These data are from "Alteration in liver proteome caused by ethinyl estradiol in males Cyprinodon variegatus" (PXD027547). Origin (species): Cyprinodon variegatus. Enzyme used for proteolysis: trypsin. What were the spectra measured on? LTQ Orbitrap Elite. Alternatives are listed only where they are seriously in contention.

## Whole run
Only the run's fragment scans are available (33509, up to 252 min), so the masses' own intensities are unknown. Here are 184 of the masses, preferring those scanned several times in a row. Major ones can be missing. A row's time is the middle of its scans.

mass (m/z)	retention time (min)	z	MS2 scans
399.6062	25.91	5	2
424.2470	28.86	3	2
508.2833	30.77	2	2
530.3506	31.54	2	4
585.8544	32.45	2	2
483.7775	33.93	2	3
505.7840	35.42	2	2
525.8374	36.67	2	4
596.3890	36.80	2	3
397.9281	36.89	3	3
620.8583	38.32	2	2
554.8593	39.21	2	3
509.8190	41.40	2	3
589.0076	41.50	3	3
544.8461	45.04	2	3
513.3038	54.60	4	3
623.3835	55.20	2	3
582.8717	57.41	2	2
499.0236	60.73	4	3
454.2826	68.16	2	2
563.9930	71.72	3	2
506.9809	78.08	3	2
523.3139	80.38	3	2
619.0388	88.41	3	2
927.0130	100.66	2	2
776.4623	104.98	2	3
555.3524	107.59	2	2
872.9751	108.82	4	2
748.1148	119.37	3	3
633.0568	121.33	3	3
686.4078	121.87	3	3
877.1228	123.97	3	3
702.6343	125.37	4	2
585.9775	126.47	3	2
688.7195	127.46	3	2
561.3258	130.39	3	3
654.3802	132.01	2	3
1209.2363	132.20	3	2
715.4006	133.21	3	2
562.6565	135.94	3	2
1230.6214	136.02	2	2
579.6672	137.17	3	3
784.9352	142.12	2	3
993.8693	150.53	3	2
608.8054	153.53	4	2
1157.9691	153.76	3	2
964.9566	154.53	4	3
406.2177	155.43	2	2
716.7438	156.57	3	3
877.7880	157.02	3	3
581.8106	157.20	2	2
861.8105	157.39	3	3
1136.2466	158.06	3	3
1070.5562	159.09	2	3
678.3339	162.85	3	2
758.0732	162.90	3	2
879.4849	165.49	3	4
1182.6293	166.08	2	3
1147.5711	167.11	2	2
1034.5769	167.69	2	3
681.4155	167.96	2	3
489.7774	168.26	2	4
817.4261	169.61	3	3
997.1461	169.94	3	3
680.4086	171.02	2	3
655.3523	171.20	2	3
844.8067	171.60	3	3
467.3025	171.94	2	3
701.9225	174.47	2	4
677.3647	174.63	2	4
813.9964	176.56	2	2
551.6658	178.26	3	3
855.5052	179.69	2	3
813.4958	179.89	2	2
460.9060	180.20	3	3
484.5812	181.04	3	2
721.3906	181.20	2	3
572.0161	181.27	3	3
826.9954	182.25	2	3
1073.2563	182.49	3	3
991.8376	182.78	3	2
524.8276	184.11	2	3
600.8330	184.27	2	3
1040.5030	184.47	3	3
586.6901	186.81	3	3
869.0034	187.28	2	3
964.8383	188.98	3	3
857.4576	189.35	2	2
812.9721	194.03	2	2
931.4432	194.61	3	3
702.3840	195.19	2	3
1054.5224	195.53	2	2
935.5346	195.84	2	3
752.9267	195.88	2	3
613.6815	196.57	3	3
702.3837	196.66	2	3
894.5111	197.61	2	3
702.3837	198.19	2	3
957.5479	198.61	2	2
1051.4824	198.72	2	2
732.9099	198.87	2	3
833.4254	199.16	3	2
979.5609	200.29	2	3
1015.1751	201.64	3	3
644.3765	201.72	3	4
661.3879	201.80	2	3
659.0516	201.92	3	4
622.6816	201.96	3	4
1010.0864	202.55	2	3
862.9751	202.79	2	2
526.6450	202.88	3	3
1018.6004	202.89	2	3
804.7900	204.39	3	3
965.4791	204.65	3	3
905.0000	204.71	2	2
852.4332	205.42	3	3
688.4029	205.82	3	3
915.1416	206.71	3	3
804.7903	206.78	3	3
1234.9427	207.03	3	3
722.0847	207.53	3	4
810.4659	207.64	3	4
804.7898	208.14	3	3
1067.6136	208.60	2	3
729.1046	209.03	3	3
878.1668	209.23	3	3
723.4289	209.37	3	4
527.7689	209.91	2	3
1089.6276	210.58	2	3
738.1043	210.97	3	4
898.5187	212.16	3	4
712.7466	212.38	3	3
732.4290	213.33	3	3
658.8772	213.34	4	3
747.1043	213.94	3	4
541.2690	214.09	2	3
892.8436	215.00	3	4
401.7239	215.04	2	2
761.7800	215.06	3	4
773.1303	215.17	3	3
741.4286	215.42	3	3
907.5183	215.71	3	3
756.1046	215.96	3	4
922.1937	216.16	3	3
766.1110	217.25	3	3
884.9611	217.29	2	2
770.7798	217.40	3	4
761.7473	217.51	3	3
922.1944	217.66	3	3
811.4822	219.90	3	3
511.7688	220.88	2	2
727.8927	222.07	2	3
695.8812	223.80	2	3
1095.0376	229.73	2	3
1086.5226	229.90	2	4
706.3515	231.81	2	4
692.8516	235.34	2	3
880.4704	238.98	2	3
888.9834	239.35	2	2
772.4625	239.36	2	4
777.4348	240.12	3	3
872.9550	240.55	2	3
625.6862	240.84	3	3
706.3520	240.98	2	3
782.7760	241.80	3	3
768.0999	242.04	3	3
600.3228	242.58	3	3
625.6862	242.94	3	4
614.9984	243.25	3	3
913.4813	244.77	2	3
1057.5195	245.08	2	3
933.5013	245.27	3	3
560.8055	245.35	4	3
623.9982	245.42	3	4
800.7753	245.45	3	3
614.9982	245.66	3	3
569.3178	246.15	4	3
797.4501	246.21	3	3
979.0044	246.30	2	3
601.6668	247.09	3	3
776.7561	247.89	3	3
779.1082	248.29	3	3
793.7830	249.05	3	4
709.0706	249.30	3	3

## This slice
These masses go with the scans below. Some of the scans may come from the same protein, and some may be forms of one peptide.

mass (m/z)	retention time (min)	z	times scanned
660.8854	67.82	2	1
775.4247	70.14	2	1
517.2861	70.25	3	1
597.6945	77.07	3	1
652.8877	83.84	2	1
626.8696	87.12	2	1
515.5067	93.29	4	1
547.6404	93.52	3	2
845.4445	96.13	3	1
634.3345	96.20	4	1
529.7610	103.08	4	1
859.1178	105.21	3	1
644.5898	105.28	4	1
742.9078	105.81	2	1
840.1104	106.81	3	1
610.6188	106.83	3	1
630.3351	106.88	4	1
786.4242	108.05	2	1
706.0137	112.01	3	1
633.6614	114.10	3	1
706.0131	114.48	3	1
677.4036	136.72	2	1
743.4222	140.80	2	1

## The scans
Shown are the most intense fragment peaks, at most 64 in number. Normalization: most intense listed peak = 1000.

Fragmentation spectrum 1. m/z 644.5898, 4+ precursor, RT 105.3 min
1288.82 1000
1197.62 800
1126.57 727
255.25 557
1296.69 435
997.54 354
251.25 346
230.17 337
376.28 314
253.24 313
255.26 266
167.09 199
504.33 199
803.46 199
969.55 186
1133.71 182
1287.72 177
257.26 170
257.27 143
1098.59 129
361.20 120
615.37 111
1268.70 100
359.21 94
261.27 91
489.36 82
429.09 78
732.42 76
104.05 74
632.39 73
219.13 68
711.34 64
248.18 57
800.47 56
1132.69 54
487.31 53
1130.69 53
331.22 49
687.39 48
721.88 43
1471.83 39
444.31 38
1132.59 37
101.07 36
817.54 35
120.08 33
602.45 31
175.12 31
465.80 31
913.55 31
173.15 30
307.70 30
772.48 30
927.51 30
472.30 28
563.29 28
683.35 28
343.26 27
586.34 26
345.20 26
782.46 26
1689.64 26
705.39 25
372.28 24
Rank 1: [TMT6plex]-LFNQAH[Carbamidomethyl]EAVLNSSDMQQK[TMT6plex]
Est. probability: 75%
From: glutathione transferase (A0A3Q2FE54), if the peptide is right
Ion assignments: 101.07: Q immonium, 104.05: M immonium, 120.08: F immonium, 230.17: whole tag, 343.26: b1, 376.28: y1, 487.31: y2-NH3, 504.33: y2, 615.37: y3-NH3, 632.39: y3, 705.39: b10²⁺, 732.42: b4, 803.46: b5, 969.55: a6, 997.54: b6, 1197.62: b8, 1268.70: a9, 1296.69: b9

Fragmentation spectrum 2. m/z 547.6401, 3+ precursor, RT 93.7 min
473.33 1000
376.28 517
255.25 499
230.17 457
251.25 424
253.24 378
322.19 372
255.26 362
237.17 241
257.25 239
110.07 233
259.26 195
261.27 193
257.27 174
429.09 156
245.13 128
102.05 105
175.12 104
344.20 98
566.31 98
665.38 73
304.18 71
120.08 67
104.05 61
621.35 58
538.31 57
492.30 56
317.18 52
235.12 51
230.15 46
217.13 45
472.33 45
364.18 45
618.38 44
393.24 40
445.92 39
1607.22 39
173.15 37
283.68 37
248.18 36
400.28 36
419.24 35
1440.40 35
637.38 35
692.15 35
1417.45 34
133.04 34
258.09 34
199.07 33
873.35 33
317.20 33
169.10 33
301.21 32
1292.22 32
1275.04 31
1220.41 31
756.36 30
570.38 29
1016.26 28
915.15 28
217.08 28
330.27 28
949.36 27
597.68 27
Rank 1: ALHPFVMGSEVPK[TMT6plex]
Est. probability: 99%
From: glutathione transferase (A0A3Q2FE54)
Ion assignments: 102.05: E immonium, 104.05: M immonium, 110.07: H immonium, 120.08: F immonium, 230.17: whole tag, 237.17: y2²⁺, 304.18: b3-H2O, 322.19: b3, 344.20: internal PFV, 376.28: y1, 419.24: b4, 473.33: y2, 538.31: a5, 566.31: b5, 637.38: a6, 665.38: b6

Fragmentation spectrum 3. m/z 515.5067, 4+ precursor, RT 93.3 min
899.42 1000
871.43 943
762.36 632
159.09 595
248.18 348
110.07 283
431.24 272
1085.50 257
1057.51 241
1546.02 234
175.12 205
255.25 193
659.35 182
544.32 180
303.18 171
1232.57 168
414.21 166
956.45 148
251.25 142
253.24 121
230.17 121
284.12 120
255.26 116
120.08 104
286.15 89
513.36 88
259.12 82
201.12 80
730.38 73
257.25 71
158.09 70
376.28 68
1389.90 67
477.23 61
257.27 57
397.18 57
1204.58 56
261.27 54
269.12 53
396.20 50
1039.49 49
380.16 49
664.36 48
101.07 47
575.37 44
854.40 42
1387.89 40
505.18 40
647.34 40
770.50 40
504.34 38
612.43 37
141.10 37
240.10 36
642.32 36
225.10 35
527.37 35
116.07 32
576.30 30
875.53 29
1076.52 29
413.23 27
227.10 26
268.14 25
Rank 1: [TMT6plex]-C[Carbamidomethyl]SVADHWFPADLQQR
Est. probability: 99%
From: glutathione transferase (A0A3Q2FE54)
Ion assignments: 101.07: Q immonium, 110.07: H immonium, 120.08: F immonium, 158.09: y1-NH3, 159.09: W immonium, 175.12: y1, 230.17: whole tag, 284.12: internal PAD, 286.15: y2-NH3, 303.18: y2, 413.23: y3-H2O, 414.21: y3-NH3, 431.24: y3, 477.23: b2, 544.32: y4, 576.30: b3, 642.32: y5-NH3, 647.34: b4, 659.35: y5, 730.38: y6, 762.36: b5, 871.43: a6, 899.42: b6, 1057.51: a7, 1085.50: b7, 1204.58: a8, 1232.57: b8

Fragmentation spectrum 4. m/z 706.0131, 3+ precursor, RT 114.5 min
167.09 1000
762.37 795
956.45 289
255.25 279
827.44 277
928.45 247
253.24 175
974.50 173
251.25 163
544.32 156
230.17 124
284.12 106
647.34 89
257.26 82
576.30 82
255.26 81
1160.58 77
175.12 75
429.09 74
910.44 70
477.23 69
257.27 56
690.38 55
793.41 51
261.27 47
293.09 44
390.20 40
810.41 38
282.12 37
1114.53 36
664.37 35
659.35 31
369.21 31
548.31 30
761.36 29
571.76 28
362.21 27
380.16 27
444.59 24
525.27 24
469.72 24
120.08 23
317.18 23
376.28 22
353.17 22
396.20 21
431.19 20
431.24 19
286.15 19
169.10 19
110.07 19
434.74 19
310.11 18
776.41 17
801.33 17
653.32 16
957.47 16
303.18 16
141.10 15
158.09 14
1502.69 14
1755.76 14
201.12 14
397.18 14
Against scan 3, this peptide measures about 57.02 Da heavier. Shared peaks include scan 3's b3, b4, b5, y1, y2, y3, y4 and y5. Moved by the same mass: scan 3's b6 to 956.45.
Rank 1: [TMT6plex]-C[Carbamidomethyl]SVADH[Carbamidomethyl]WFPADLQQR
Est. probability: 75%
From: glutathione transferase (A0A3Q2FE54), if the peptide is right
Ion assignments: 110.07: H immonium, 120.08: F immonium, 141.10: internal PA-CO, 158.09: y1-NH3, 169.10: internal PA, 175.12: y1, 230.17: whole tag, 282.12: internal DH[Carbamidomethyl]-CO, 284.12: internal PAD, 286.15: y2-NH3, 303.18: y2, 310.11: internal DH[Carbamidomethyl], 362.21: a1, 390.20: b1, 431.19: internal FPAD, 431.24: y3, 469.72: b6-H2O²⁺, 477.23: b2, 525.27: internal PADLQ, 544.32: y4, 548.31: a3, 571.76: b7²⁺, 576.30: b3, 647.34: b4, 653.32: internal PADLQQ, 659.35: y5, 762.37: b5, 810.41: y7-NH3, 827.44: y7, 928.45: a6, 956.45: b6, 957.47: y8-NH3, 974.50: y8, 1160.58: y9

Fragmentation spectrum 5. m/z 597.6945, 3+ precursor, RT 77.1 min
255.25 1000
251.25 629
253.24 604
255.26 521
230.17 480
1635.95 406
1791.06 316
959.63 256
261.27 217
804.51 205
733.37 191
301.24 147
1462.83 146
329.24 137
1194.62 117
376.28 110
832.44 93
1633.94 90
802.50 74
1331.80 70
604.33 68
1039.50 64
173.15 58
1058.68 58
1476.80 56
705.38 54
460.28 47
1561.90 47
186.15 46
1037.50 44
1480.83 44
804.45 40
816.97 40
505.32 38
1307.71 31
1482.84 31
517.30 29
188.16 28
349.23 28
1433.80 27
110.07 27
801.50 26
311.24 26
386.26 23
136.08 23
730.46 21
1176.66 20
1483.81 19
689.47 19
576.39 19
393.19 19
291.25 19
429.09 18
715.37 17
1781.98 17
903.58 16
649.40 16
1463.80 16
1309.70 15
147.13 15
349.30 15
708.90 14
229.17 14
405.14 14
Rank 1: [TMT6plex]-VMGSEVPK[TMT6plex]EK[TMT6plex]
Est. probability: 99%
From: glutathione transferase (A0A3Q2FE54)
Ion assignments: 230.17: whole tag, 301.24: a1, 329.24: b1, 376.28: y1, 460.28: b2, 505.32: y2, 517.30: b3, 604.33: b4, 705.38: a5, 715.37: b5-H2O, 733.37: b5, 804.45: a6, 832.44: b6, 959.63: y4, 1331.80: y8, 1462.83: y9, 1791.06: precursor

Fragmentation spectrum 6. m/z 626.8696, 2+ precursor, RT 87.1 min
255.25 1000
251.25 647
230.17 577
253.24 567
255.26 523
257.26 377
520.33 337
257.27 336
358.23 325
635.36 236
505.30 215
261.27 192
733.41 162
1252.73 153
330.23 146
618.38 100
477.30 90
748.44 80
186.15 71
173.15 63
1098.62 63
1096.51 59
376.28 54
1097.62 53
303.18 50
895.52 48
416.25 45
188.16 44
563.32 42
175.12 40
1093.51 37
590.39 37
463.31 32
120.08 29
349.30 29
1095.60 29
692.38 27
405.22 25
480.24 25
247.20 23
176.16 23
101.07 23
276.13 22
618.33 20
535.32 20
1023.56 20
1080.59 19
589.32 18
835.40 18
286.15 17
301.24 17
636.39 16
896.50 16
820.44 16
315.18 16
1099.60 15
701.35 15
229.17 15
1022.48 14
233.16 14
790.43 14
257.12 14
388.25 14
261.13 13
Rank 1: [TMT6plex]-QFIN[Deamidated]GSK[TMT6plex]
Est. probability: 99%
From: glutathione transferase (A0A3Q2FE54)
Ion assignments: 101.07: Q immonium, 120.08: F immonium, 230.17: whole tag, 330.23: a1, 358.23: b1, 376.28: y1, 463.31: y2, 477.30: a2, 505.30: b2, 520.33: y3, 590.39: a3, 618.33: y4-NH3, 618.38: b3, 635.36: y4, 733.41: b4, 748.44: y5, 790.43: b5, 895.52: y6, 1252.73: precursor

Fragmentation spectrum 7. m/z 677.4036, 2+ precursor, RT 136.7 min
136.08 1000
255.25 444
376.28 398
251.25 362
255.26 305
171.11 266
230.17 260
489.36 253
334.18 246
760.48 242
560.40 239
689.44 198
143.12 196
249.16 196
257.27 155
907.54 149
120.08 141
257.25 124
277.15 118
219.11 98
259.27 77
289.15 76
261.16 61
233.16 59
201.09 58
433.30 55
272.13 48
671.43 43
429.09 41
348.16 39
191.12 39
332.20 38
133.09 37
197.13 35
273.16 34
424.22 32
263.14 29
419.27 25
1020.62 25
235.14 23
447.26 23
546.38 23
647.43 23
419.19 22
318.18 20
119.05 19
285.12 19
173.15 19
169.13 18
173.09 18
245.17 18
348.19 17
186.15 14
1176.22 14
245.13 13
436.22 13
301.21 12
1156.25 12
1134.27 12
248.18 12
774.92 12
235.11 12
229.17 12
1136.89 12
Rank 1: AVYLFAEALK[TMT6plex]
Est. probability: 99%
From: glutathione transferase (A0A3Q2FE54)
Ion assignments: 120.08: F immonium, 136.08: Y immonium, 143.12: a2, 171.11: b2, 173.09: internal AE-CO, 191.12: internal FA-CO, 201.09: internal AE, 219.11: internal FA, 230.17: whole tag, 233.16: internal LF-CO, 235.14: internal VY-CO, 249.16: internal YL-CO, 261.16: internal LF, 263.14: internal VY, 272.13: internal AEA, 277.15: internal YL, 332.20: internal LFA, 334.18: b3, 348.16: internal FAE, 376.28: y1, 419.19: internal FAEA, 419.27: a4, 424.22: internal YLF, 447.26: b4, 489.36: y2, 560.40: y3, 671.43: y4-H2O, 689.44: y4, 760.48: y5, 907.54: y6, 1020.62: y7

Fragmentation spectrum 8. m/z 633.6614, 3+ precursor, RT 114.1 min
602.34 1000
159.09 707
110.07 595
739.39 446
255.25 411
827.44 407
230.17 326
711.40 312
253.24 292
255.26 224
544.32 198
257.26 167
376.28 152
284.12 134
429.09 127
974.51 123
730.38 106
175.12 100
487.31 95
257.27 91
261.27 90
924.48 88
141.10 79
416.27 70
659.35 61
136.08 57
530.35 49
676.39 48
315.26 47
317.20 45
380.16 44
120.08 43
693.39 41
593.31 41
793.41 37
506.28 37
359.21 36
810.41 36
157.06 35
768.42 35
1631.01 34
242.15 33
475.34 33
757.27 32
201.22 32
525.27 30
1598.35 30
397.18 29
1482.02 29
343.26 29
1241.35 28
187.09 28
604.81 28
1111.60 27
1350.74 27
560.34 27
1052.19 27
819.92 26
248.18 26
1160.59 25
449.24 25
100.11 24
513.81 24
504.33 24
Compared with scan 3, this peptide measures about 160.04 Da lighter. The peaks in common include scan 3's y1, y4, y5 and y6. Shifted by that mass: scan 3's b2 to 317.20 (b1 here), b3 to 416.27 (b2 here), b4 to 487.31 (b3 here), b5 to 602.34 (b4 here), b6 to 739.39 (b5 here).
Rank 1: [TMT6plex]-SVADHWFPADLQQR
Est. probability: 99%
From: glutathione transferase (A0A3Q2FE54)
Ion assignments: 110.07: H immonium, 120.08: F immonium, 159.09: W immonium, 175.12: y1, 230.17: whole tag, 242.15: internal LQ, 284.12: internal PAD, 317.20: b1, 416.27: b2, 487.31: b3, 525.27: internal PADLQ, 544.32: y4, 602.34: b4, 659.35: y5, 711.40: a5, 730.38: y6, 739.39: b5, 810.41: y7-NH3, 827.44: y7, 974.51: y8, 1160.59: y9

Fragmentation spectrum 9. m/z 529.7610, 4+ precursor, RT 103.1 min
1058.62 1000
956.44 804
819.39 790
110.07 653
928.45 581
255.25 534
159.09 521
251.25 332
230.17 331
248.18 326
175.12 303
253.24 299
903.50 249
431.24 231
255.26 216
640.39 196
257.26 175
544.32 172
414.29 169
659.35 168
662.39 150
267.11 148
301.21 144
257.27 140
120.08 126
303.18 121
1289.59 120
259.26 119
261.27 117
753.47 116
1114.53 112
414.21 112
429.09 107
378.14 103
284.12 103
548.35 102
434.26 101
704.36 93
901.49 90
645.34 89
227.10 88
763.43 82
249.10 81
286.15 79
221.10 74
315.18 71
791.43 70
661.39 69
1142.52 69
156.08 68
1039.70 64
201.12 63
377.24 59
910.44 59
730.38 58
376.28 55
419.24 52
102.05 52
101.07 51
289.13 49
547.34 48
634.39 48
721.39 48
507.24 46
Rank 1: [TMT6plex]-C[Carbamidomethyl]SVAD[Carbamidomethyl]HWFPADLQQR
Est. probability: 35%
Other possibilities: [TMT6plex]-C[Carbamidomethyl]SVADH[Carbamidomethyl]WFPADLQQR (10%)
The doubt is over which residue is modified.
From: glutathione transferase (A0A3Q2FE54), if the peptide is right
Ion assignments (top candidate): 101.07: Q immonium, 110.07: H immonium, 120.08: F immonium, 159.09: W immonium, 175.12: y1, 230.17: whole tag, 284.12: internal PAD, 286.15: y2-NH3, 303.18: y2, 414.21: y3-NH3, 431.24: y3, 544.32: y4, 659.35: y5, 730.38: y6, 819.39: b5, 928.45: a6, 956.44: b6, 1114.53: a7, 1142.52: b7, 1289.59: b8

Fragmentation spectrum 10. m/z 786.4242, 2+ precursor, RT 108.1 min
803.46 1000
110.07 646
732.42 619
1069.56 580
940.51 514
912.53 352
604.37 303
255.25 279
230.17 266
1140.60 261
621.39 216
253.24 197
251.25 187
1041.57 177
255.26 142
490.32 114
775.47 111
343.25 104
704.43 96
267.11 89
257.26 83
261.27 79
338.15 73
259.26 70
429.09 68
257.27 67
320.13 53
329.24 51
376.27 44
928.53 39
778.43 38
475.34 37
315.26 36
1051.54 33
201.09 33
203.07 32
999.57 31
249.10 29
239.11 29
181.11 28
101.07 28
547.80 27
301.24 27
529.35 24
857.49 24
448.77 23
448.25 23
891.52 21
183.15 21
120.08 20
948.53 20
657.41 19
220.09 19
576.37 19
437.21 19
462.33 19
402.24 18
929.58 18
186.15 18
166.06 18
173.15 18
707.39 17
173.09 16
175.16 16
Rank 1: [TMT6plex]-LFNQAHEAVLNS
Est. probability: 99%
From: glutathione transferase (A0A3Q2FE54)
Ion assignments: 101.07: Q immonium, 110.07: H immonium, 120.08: F immonium, 173.09: internal EA-CO, 201.09: internal EA, 203.07: y2-NH3, 220.09: y2, 230.17: whole tag, 239.11: internal HE-CO, 249.10: internal HE-H2O, 267.11: internal HE, 315.26: a1, 320.13: internal AHE-H2O, 338.15: internal AHE, 343.25: b1, 437.21: internal HEAV, 462.33: a2, 490.32: b2, 576.37: a3, 604.37: b3, 704.43: a4, 732.42: b4, 775.47: a5, 803.46: b5, 912.53: a6, 940.51: b6, 1041.57: a7, 1069.56: b7, 1140.60: b8

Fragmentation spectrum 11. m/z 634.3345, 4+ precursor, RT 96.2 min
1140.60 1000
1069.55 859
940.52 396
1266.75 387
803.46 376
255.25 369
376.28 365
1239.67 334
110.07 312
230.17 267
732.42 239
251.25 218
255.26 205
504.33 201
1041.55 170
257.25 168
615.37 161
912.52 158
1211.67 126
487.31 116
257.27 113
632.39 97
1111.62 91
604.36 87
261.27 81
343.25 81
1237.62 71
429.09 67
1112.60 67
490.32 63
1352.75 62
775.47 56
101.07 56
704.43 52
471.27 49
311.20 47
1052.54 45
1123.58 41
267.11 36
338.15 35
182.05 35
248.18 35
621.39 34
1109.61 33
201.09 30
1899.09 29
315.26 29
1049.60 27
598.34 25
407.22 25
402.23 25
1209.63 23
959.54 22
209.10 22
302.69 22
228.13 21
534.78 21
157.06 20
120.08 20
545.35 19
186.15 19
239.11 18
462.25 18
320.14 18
Compared with scan 10, the neutral mass is about 962.48 Da heavier. Recurring here: scan 10's b1, b2, b3, b4, b5, b6, b7 and b8.
Rank 1: [TMT6plex]-LFNQAHEAVLNSSDM[Oxidation]QQK[TMT6plex]
Est. probability: 99%
From: glutathione transferase (A0A3Q2FE54)
Ion assignments: 101.07: Q immonium, 110.07: H immonium, 120.08: F immonium, 201.09: internal EA, 209.10: internal AH, 228.13: internal LN, 230.17: whole tag, 239.11: internal HE-CO, 267.11: internal HE, 315.26: a1, 320.14: internal AHE-H2O, 338.15: internal AHE, 343.25: b1, 376.28: y1, 462.25: b6-NH3²⁺, 487.31: y2-NH3, 490.32: b2, 504.33: y2, 604.36: b3, 615.37: y3-NH3, 632.39: y3, 704.43: a4, 732.42: b4, 775.47: a5, 803.46: b5, 912.52: a6, 940.52: b6, 1052.54: b7-NH3, 1069.55: b7, 1112.60: a8, 1140.60: b8, 1211.67: a9, 1239.67: b9, 1352.75: b10

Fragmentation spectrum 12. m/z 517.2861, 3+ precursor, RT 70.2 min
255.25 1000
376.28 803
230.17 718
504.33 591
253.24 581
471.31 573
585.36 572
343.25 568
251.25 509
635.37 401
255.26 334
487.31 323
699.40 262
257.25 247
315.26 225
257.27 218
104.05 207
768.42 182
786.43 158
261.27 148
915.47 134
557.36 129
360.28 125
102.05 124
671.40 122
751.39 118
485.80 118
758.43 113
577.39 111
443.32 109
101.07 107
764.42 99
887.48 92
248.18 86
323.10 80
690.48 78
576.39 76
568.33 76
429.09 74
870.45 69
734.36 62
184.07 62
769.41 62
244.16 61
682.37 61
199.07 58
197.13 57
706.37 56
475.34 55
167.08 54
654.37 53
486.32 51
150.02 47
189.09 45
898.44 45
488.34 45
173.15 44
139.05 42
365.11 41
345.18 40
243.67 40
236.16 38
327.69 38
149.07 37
Rank 1: [TMT6plex]-LQNNSEMQK[TMT6plex]
Est. probability: 99%
From: glutathione transferase (A0A3Q2FE54)
Ion assignments: 101.07: Q immonium, 102.05: E immonium, 104.05: M immonium, 230.17: whole tag, 244.16: y2-NH3²⁺, 315.26: a1, 343.25: b1, 376.28: y1, 443.32: a2, 471.31: b2, 486.32: y2-H2O, 487.31: y2-NH3, 504.33: y2, 557.36: a3, 568.33: b3-NH3, 585.36: b3, 635.37: y3, 671.40: a4, 682.37: b4-NH3, 699.40: b4, 758.43: a5, 764.42: y4, 768.42: b5-H2O, 769.41: b5-NH3, 786.43: b5, 887.48: a6, 898.44: b6-NH3, 915.47: b6

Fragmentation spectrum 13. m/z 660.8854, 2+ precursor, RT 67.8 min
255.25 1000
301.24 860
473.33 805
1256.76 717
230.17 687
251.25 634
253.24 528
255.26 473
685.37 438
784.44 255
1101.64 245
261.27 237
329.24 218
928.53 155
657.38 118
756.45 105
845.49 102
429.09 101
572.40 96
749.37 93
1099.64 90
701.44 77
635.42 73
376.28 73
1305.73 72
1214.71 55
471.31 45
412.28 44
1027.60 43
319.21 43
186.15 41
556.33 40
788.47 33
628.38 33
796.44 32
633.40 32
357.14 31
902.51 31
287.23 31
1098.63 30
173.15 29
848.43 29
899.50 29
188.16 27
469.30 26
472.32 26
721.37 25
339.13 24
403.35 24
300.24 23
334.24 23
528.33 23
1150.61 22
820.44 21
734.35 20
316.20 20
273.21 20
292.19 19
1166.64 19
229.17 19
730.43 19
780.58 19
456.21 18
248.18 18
Rank 1: [TMT6plex]-VM[Oxidation]GSEVPK[TMT6plex]
Est. probability: 99%
From: glutathione transferase (A0A3Q2FE54)
Ion assignments: 230.17: whole tag, 301.24: a1, 329.24: b1, 376.28: y1, 412.28: b2-CH4SO, 469.30: b3-CH4SO, 473.33: y2, 556.33: b4-CH4SO, 572.40: y3, 685.37: b5-CH4SO, 701.44: y4, 721.37: a5, 749.37: b5, 784.44: b6-CH4SO, 788.47: y5, 820.44: a6, 845.49: y6, 848.43: b6, 928.53: y7-CH4SO

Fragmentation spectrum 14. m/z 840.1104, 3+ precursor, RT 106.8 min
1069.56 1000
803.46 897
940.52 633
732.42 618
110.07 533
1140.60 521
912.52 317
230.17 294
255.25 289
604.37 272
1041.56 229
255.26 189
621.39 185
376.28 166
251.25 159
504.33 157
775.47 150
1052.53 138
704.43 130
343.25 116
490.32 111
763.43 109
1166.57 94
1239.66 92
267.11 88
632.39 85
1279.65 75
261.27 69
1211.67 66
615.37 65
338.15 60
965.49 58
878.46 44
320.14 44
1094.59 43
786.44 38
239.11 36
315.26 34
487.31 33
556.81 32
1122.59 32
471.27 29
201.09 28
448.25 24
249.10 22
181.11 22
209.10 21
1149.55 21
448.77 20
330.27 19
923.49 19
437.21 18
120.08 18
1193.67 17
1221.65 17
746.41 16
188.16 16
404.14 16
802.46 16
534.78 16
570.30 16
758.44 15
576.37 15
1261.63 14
Compared with scan 11, the neutral mass is about 16.00 Da lighter. Shared peaks include that scan's b5, b6, b7, b8, b9, y1, y2 and y3.
Rank 1: [TMT6plex]-LFNQAHEAVLNSSDMQQK[TMT6plex]
Est. probability: 99%
From: glutathione transferase (A0A3Q2FE54)
Ion assignments: 110.07: H immonium, 120.08: F immonium, 181.11: internal AH-CO, 201.09: internal EA, 209.10: internal AH, 230.17: whole tag, 239.11: internal HE-CO, 249.10: internal HE-H2O, 267.11: internal HE, 315.26: a1, 320.14: internal AHE-H2O, 338.15: internal AHE, 343.25: b1, 376.28: y1, 404.14: internal NSSD, 437.21: internal HEAV, 487.31: y2-NH3, 490.32: b2, 504.33: y2, 576.37: a3, 604.37: b3, 615.37: y3-NH3, 632.39: y3, 704.43: a4, 732.42: b4, 746.41: y4-NH3, 763.43: y4, 775.47: a5, 786.44: b5-NH3, 803.46: b5, 878.46: y5, 912.52: a6, 923.49: b6-NH3, 940.52: b6, 965.49: y6, 1041.56: a7, 1052.53: y7, 1069.56: b7, 1122.59: b8-H2O, 1140.60: b8, 1149.55: y8-NH3, 1166.57: y8, 1211.67: a9, 1221.65: b9-H2O, 1239.66: b9, 1279.65: y9

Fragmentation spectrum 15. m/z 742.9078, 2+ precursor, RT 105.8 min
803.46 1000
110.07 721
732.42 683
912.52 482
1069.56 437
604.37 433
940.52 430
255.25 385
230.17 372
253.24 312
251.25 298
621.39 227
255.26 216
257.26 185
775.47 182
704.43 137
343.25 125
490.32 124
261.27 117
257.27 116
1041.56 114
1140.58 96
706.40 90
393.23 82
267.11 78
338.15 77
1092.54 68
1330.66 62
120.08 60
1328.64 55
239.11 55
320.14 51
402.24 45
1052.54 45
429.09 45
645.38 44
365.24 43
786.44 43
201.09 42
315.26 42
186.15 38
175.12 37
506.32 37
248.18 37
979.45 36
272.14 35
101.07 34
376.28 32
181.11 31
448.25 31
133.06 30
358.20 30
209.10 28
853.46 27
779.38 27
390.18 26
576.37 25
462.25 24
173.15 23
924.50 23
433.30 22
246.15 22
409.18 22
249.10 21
Compared with scan 10, the neutral mass is about 87.03 Da lighter. Shared peaks include that scan's b1, b2, b3, b4, b5, b6 and b7. Moved by the same mass: that scan's y2 to 133.06 (y1 here).
Rank 1: [TMT6plex]-LFNQAHEAVLN
Est. probability: 99%
From: glutathione transferase (A0A3Q2FE54)
Ion assignments: 101.07: Q immonium, 110.07: H immonium, 120.08: F immonium, 133.06: y1, 181.11: internal AH-CO, 201.09: internal EA, 209.10: internal AH, 230.17: whole tag, 239.11: internal HE-CO, 246.15: y2, 249.10: internal HE-H2O, 267.11: internal HE, 315.26: a1, 320.14: internal AHE-H2O, 338.15: internal AHE, 343.25: b1, 390.18: internal FNQ, 409.18: internal AHEA, 462.25: b6-NH3²⁺, 490.32: b2, 576.37: a3, 604.37: b3, 704.43: a4, 732.42: b4, 775.47: a5, 786.44: b5-NH3, 803.46: b5, 912.52: a6, 940.52: b6, 1041.56: a7, 1052.54: b7-NH3, 1069.56: b7

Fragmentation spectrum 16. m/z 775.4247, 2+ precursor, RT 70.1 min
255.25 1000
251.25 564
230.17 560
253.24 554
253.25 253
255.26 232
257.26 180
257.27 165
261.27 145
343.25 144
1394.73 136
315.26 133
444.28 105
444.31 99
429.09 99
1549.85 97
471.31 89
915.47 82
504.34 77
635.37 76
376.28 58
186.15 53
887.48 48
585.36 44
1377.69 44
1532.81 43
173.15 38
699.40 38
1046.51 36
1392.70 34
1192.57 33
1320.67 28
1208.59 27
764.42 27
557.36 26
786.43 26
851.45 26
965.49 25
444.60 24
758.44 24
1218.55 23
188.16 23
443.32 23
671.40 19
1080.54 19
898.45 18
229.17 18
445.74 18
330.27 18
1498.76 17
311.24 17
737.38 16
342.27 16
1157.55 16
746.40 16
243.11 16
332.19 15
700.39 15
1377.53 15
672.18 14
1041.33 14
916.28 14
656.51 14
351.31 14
Same neutral mass as scan 12, at another charge and at about the same time. Recurring here: that scan's b3, b4, b5, b6, y1, y2, y3 and y4.
Rank 1: [TMT6plex]-LQNNSEMQK[TMT6plex]
Est. probability: 99%
From: glutathione transferase (A0A3Q2FE54)
Ion assignments: 230.17: whole tag, 315.26: a1, 343.25: b1, 376.28: y1, 443.32: a2, 471.31: b2, 504.34: y2, 557.36: a3, 585.36: b3, 635.37: y3, 671.40: a4, 699.40: b4, 746.40: y4-H2O, 758.44: a5, 764.42: y4, 786.43: b5, 851.45: y5, 887.48: a6, 898.45: b6-NH3, 915.47: b6, 965.49: y6, 1046.51: b7, 1157.55: b8-NH3, 1549.85: precursor

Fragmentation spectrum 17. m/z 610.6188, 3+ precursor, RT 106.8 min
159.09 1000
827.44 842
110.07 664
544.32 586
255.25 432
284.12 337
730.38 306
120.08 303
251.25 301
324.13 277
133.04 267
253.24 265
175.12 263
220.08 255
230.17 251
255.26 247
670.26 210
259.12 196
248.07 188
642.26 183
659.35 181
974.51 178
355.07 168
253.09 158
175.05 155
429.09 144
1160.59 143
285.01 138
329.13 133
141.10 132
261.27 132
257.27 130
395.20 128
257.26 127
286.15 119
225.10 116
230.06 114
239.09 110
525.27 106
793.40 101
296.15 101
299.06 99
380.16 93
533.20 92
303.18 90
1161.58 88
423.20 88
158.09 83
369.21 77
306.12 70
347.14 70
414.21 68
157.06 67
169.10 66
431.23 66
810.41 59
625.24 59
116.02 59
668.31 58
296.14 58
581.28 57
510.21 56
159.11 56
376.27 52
Compared with scan 3, this peptide measures about 229.16 Da lighter. The peaks in common include that scan's y1, y2, y3, y4, y5 and y6. Shifted by that mass: that scan's b2 to 248.07, b3 to 347.14, b5 to 533.20, b6 to 670.26.
Rank 1: C[Carbamidomethyl]SVADHWFPADLQQR
Est. probability: 99%
From: glutathione transferase (A0A3Q2FE54)
Ion assignments: 110.07: H immonium, 120.08: F immonium, 133.04: a1, 141.10: internal PA-CO, 158.09: y1-NH3, 159.09: W immonium, 169.10: internal PA, 175.12: y1, 220.08: a2, 225.10: internal DH-CO, 230.06: b2-H2O, 248.07: b2, 253.09: internal DH, 284.12: internal PAD, 286.15: y2-NH3, 303.18: y2, 324.13: internal ADH, 329.13: b3-H2O, 347.14: b3, 414.21: y3-NH3, 423.20: internal VADH, 431.23: y3, 510.21: internal ADHW, 525.27: internal PADLQ, 533.20: b5, 544.32: y4, 642.26: a6, 659.35: y5, 670.26: b6, 730.38: y6, 810.41: y7-NH3, 827.44: y7, 974.51: y8, 1160.59: y9

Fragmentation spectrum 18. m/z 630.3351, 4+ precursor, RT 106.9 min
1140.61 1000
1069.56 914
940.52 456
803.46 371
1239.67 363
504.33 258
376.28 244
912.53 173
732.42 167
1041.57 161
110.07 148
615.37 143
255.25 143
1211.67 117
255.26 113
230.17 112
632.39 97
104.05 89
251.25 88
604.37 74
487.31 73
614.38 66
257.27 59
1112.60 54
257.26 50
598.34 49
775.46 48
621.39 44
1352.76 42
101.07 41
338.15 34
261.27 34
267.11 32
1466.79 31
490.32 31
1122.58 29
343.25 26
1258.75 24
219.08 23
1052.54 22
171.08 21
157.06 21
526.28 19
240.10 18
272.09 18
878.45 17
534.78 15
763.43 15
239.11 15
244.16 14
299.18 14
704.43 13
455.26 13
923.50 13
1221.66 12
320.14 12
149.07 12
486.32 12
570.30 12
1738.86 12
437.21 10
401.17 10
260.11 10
The same neutral mass as scan 14, in a different charge state and at about the same time. Shared peaks include scan 14's b7, b8, b9, y1, y2, y3, y4 and y5.
Rank 1: [TMT6plex]-LFNQAHEAVLNSSDMQQK[TMT6plex]
Est. probability: 99%
From: glutathione transferase (A0A3Q2FE54)
Ion assignments: 104.05: M immonium, 110.07: H immonium, 230.17: whole tag, 239.11: internal HE-CO, 244.16: y2-NH3²⁺, 260.11: internal MQ, 267.11: internal HE, 320.14: internal AHE-H2O, 338.15: internal AHE, 343.25: b1, 376.28: y1, 437.21: internal HEAV, 486.32: y2-H2O, 487.31: y2-NH3, 490.32: b2, 504.33: y2, 526.28: b7-H2O²⁺, 604.37: b3, 614.38: y3-H2O, 615.37: y3-NH3, 632.39: y3, 704.43: a4, 732.42: b4, 763.43: y4, 775.46: a5, 803.46: b5, 878.45: y5, 912.53: a6, 923.50: b6-NH3, 940.52: b6, 1041.57: a7, 1069.56: b7, 1112.60: a8, 1122.58: b8-H2O, 1140.61: b8, 1211.67: a9, 1221.66: b9-H2O, 1239.67: b9, 1352.76: b10, 1466.79: b11, 1738.86: b14-NH3

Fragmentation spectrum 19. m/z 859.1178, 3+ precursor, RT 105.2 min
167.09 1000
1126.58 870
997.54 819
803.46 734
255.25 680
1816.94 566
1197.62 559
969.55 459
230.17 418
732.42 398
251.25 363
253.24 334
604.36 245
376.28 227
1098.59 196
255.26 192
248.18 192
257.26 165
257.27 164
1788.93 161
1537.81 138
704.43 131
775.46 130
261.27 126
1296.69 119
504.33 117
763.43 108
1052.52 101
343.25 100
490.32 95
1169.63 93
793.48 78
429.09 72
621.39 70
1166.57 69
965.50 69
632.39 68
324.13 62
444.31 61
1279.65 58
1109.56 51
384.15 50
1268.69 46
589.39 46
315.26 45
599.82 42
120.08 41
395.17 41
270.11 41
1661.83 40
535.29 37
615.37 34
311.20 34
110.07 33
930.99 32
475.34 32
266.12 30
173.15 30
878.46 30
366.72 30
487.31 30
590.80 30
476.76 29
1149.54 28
Compared with scan 18, the neutral mass is about 57.02 Da heavier. Shared peaks include scan 18's b3, b4, b5, y1, y2, y3, y4 and y5. Shifted by that mass: scan 18's b6 to 997.54, b7 to 1126.58, b8 to 1197.62, b9 to 1296.69.
Rank 1: [TMT6plex]-LFNQAH[Carbamidomethyl]EAVLNSSDMQQK[TMT6plex]
Est. probability: 75%
From: glutathione transferase (A0A3Q2FE54), if the peptide is right
Ion assignments: 110.07: H immonium, 120.08: F immonium, 230.17: whole tag, 266.12: internal AH[Carbamidomethyl], 315.26: a1, 324.13: internal H[Carbamidomethyl]E, 343.25: b1, 376.28: y1, 395.17: internal AH[Carbamidomethyl]E, 487.31: y2-NH3, 490.32: b2, 504.33: y2, 590.80: b8-NH3²⁺, 604.36: b3, 615.37: y3-NH3, 632.39: y3, 704.43: a4, 732.42: b4, 763.43: y4, 775.46: a5, 803.46: b5, 878.46: y5, 965.50: y6, 969.55: a6, 997.54: b6, 1052.52: y7, 1098.59: a7, 1109.56: b7-NH3, 1126.58: b7, 1149.54: y8-NH3, 1166.57: y8, 1169.63: a8, 1197.62: b8, 1268.69: a9, 1279.65: y9, 1296.69: b9

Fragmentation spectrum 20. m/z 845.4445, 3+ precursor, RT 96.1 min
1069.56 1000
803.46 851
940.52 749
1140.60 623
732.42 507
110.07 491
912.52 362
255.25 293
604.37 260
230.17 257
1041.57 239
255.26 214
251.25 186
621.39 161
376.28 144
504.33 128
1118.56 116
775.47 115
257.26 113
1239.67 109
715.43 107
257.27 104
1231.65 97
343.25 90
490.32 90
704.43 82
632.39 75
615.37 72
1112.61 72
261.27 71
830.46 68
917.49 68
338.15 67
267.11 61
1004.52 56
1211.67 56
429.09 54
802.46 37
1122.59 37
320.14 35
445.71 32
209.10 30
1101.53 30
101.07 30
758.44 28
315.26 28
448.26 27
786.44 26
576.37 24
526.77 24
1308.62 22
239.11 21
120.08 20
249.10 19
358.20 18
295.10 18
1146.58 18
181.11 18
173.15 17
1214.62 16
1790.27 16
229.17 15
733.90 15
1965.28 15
Same neutral mass as scan 11, at another charge and at about the same time. Recurring here: that scan's b5, b6, b7, b8, b9, y1, y2 and y3.
Rank 1: [TMT6plex]-LFNQAHEAVLNSSDM[Oxidation]QQK[TMT6plex]
Est. probability: 99%
From: glutathione transferase (A0A3Q2FE54)
Ion assignments: 101.07: Q immonium, 110.07: H immonium, 120.08: F immonium, 181.11: internal AH-CO, 209.10: internal AH, 230.17: whole tag, 239.11: internal HE-CO, 249.10: internal HE-H2O, 267.11: internal HE, 315.26: a1, 320.14: internal AHE-H2O, 338.15: internal AHE, 343.25: b1, 376.28: y1, 490.32: b2, 504.33: y2, 526.77: b7-NH3²⁺, 576.37: a3, 604.37: b3, 615.37: y3-NH3, 632.39: y3, 704.43: a4, 715.43: y4-CH4SO, 732.42: b4, 733.90: b11²⁺, 775.47: a5, 786.44: b5-NH3, 803.46: b5, 830.46: y5-CH4SO, 912.52: a6, 917.49: y6-CH4SO, 940.52: b6, 1004.52: y7-CH4SO, 1041.57: a7, 1069.56: b7, 1112.61: a8, 1118.56: y8-CH4SO, 1122.59: b8-H2O, 1140.60: b8, 1211.67: a9, 1231.65: y9-CH4SO, 1239.67: b9

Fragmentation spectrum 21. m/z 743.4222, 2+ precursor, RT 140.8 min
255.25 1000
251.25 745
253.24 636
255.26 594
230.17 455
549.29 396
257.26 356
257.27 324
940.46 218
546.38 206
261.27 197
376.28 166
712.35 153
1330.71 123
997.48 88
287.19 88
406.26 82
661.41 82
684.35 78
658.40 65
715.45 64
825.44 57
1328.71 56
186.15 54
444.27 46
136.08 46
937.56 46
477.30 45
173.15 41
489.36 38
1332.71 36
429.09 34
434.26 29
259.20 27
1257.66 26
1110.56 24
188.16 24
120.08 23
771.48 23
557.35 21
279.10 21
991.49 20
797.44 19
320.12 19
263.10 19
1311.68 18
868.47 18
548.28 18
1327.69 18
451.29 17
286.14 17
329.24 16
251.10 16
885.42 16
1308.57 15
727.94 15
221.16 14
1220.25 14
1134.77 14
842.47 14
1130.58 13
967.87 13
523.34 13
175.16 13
Rank 1: [TMT6plex]-GFDYLDGLK[TMT6plex]
Est. probability: 99%
From: Distal membrane arm assembly component 2 like (A0A3Q2CI99)
Ion assignments: 120.08: F immonium, 136.08: Y immonium, 230.17: whole tag, 259.20: a1, 286.14: internal LDG, 287.19: b1, 376.28: y1, 406.26: a2, 434.26: b2, 489.36: y2, 546.38: y3, 549.29: b3, 661.41: y4, 684.35: a4, 712.35: b4, 797.44: a5, 825.44: b5, 937.56: y6, 940.46: b6, 997.48: b7, 1110.56: b8

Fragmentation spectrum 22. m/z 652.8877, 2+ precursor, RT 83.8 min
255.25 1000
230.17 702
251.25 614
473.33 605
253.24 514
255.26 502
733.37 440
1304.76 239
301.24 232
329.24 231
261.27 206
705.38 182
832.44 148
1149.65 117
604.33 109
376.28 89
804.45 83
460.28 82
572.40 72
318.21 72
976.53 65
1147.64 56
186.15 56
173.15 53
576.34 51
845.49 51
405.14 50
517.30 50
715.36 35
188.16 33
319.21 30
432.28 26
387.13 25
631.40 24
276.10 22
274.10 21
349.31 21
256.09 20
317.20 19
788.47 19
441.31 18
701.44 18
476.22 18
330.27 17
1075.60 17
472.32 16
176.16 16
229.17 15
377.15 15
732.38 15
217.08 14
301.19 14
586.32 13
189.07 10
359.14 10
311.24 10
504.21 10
Relative to scan 13, the neutral mass is about 16.00 Da lighter. Shared peaks include that scan's b1, y1, y2, y3, y4, y5 and y6. Moved by the same mass: that scan's b5 to 733.37, b6 to 832.44.
Rank 1: [TMT6plex]-VMGSEVPK[TMT6plex]
Est. probability: 99%
From: glutathione transferase (A0A3Q2FE54)
Ion assignments: 230.17: whole tag, 256.09: internal GSE-H2O, 274.10: internal GSE, 276.10: internal MGS, 301.24: a1, 329.24: b1, 376.28: y1, 405.14: internal MGSE, 432.28: a2, 460.28: b2, 473.33: y2, 517.30: b3, 572.40: y3, 576.34: a4, 586.32: b4-H2O, 604.33: b4, 701.44: y4, 705.38: a5, 715.36: b5-H2O, 733.37: b5, 788.47: y5, 804.45: a6, 832.44: b6, 845.49: y6, 976.53: y7, 1304.76: precursor

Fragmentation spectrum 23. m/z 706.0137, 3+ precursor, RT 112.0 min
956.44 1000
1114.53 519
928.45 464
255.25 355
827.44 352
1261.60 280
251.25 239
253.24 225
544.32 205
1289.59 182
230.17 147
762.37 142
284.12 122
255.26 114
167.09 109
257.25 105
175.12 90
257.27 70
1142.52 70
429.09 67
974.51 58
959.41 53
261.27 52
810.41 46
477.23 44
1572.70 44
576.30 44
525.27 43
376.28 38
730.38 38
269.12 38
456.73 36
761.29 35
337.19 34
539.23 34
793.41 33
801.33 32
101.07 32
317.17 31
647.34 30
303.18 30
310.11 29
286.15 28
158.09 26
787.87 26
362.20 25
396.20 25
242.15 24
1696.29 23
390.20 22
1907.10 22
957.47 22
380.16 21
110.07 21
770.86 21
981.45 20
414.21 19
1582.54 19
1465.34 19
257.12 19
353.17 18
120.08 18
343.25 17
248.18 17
Relative to scan 3, this peptide measures about 57.02 Da heavier. The peaks in common include that scan's b2, b3, b4, b5, y1, y2, y4 and y6. Moved by the same mass: scan 3's b6 to 956.44, b7 to 1142.52, b8 to 1289.59.
Rank 1: [TMT6plex]-C[Carbamidomethyl]SVADH[Carbamidomethyl]WFPADLQQR
Est. probability: 75%
From: glutathione transferase (A0A3Q2FE54), if the peptide is right
Ion assignments: 101.07: Q immonium, 110.07: H immonium, 120.08: F immonium, 158.09: y1-NH3, 175.12: y1, 230.17: whole tag, 242.15: internal LQ, 257.12: internal QQ, 284.12: internal PAD, 286.15: y2-NH3, 303.18: y2, 310.11: internal DH[Carbamidomethyl], 362.20: a1, 390.20: b1, 414.21: y3-NH3, 477.23: b2, 525.27: internal PADLQ, 544.32: y4, 576.30: b3, 647.34: b4, 730.38: y6, 762.37: b5, 770.86: y12²⁺, 810.41: y7-NH3, 827.44: y7, 928.45: a6, 956.44: b6, 957.47: y8-NH3, 974.51: y8, 1114.53: a7, 1142.52: b7, 1261.60: a8, 1289.59: b8, 1572.70: b11

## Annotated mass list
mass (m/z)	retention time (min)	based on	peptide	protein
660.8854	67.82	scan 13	[TMT6plex]-VM[Oxidation]GSEVPK[TMT6plex]	glutathione transferase (A0A3Q2FE54)
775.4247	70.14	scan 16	[TMT6plex]-LQNNSEMQK[TMT6plex]	glutathione transferase (A0A3Q2FE54)
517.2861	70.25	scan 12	[TMT6plex]-LQNNSEMQK[TMT6plex]	glutathione transferase (A0A3Q2FE54)
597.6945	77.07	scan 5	[TMT6plex]-VMGSEVPK[TMT6plex]EK[TMT6plex]	glutathione transferase (A0A3Q2FE54)
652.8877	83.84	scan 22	[TMT6plex]-VMGSEVPK[TMT6plex]	glutathione transferase (A0A3Q2FE54)
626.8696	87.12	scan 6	[TMT6plex]-QFIN[Deamidated]GSK[TMT6plex]	glutathione transferase (A0A3Q2FE54)
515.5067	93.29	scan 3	[TMT6plex]-C[Carbamidomethyl]SVADHWFPADLQQR	glutathione transferase (A0A3Q2FE54)
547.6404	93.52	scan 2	ALHPFVMGSEVPK[TMT6plex]	glutathione transferase (A0A3Q2FE54)
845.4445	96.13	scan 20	[TMT6plex]-LFNQAHEAVLNSSDM[Oxidation]QQK[TMT6plex]	glutathione transferase (A0A3Q2FE54)
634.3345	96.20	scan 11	[TMT6plex]-LFNQAHEAVLNSSDM[Oxidation]QQK[TMT6plex]	glutathione transferase (A0A3Q2FE54)
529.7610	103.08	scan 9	[TMT6plex]-C[Carbamidomethyl]SVAD[Carbamidomethyl]HWFPADLQQR (only a guess)	glutathione transferase (A0A3Q2FE54), if the peptide is right
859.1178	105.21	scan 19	[TMT6plex]-LFNQAH[Carbamidomethyl]EAVLNSSDMQQK[TMT6plex] (uncertain)	glutathione transferase (A0A3Q2FE54), if the peptide is right
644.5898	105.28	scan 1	[TMT6plex]-LFNQAH[Carbamidomethyl]EAVLNSSDMQQK[TMT6plex] (uncertain)	glutathione transferase (A0A3Q2FE54), if the peptide is right
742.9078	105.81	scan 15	[TMT6plex]-LFNQAHEAVLN	glutathione transferase (A0A3Q2FE54)
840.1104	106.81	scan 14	[TMT6plex]-LFNQAHEAVLNSSDMQQK[TMT6plex]	glutathione transferase (A0A3Q2FE54)
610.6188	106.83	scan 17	C[Carbamidomethyl]SVADHWFPADLQQR	glutathione transferase (A0A3Q2FE54)
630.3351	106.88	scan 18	[TMT6plex]-LFNQAHEAVLNSSDMQQK[TMT6plex]	glutathione transferase (A0A3Q2FE54)
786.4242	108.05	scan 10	[TMT6plex]-LFNQAHEAVLNS	glutathione transferase (A0A3Q2FE54)
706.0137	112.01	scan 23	[TMT6plex]-C[Carbamidomethyl]SVADH[Carbamidomethyl]WFPADLQQR (uncertain)	glutathione transferase (A0A3Q2FE54), if the peptide is right
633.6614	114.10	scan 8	[TMT6plex]-SVADHWFPADLQQR	glutathione transferase (A0A3Q2FE54)
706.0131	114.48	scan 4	[TMT6plex]-C[Carbamidomethyl]SVADH[Carbamidomethyl]WFPADLQQR (uncertain)	glutathione transferase (A0A3Q2FE54), if the peptide is right
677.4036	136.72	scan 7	AVYLFAEALK[TMT6plex]	glutathione transferase (A0A3Q2FE54)
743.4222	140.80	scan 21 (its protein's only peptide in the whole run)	[TMT6plex]-GFDYLDGLK[TMT6plex]	Distal membrane arm assembly component 2 like (A0A3Q2CI99) (rests on one peptide)

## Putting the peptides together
- Scans 2, 3, 5, 6, 7, 8, 10, 11, 12, 13, 14, 15, 16, 17, 18, 20 and 22: 11 peptides of glutathione transferase (A0A3Q2FE54). These scans cover residues 15-24, 77-91, 117-131, 155-161 and 205-231 of its 241 residues. Scans 1, 4, 9, 19 and 23 may belong here too.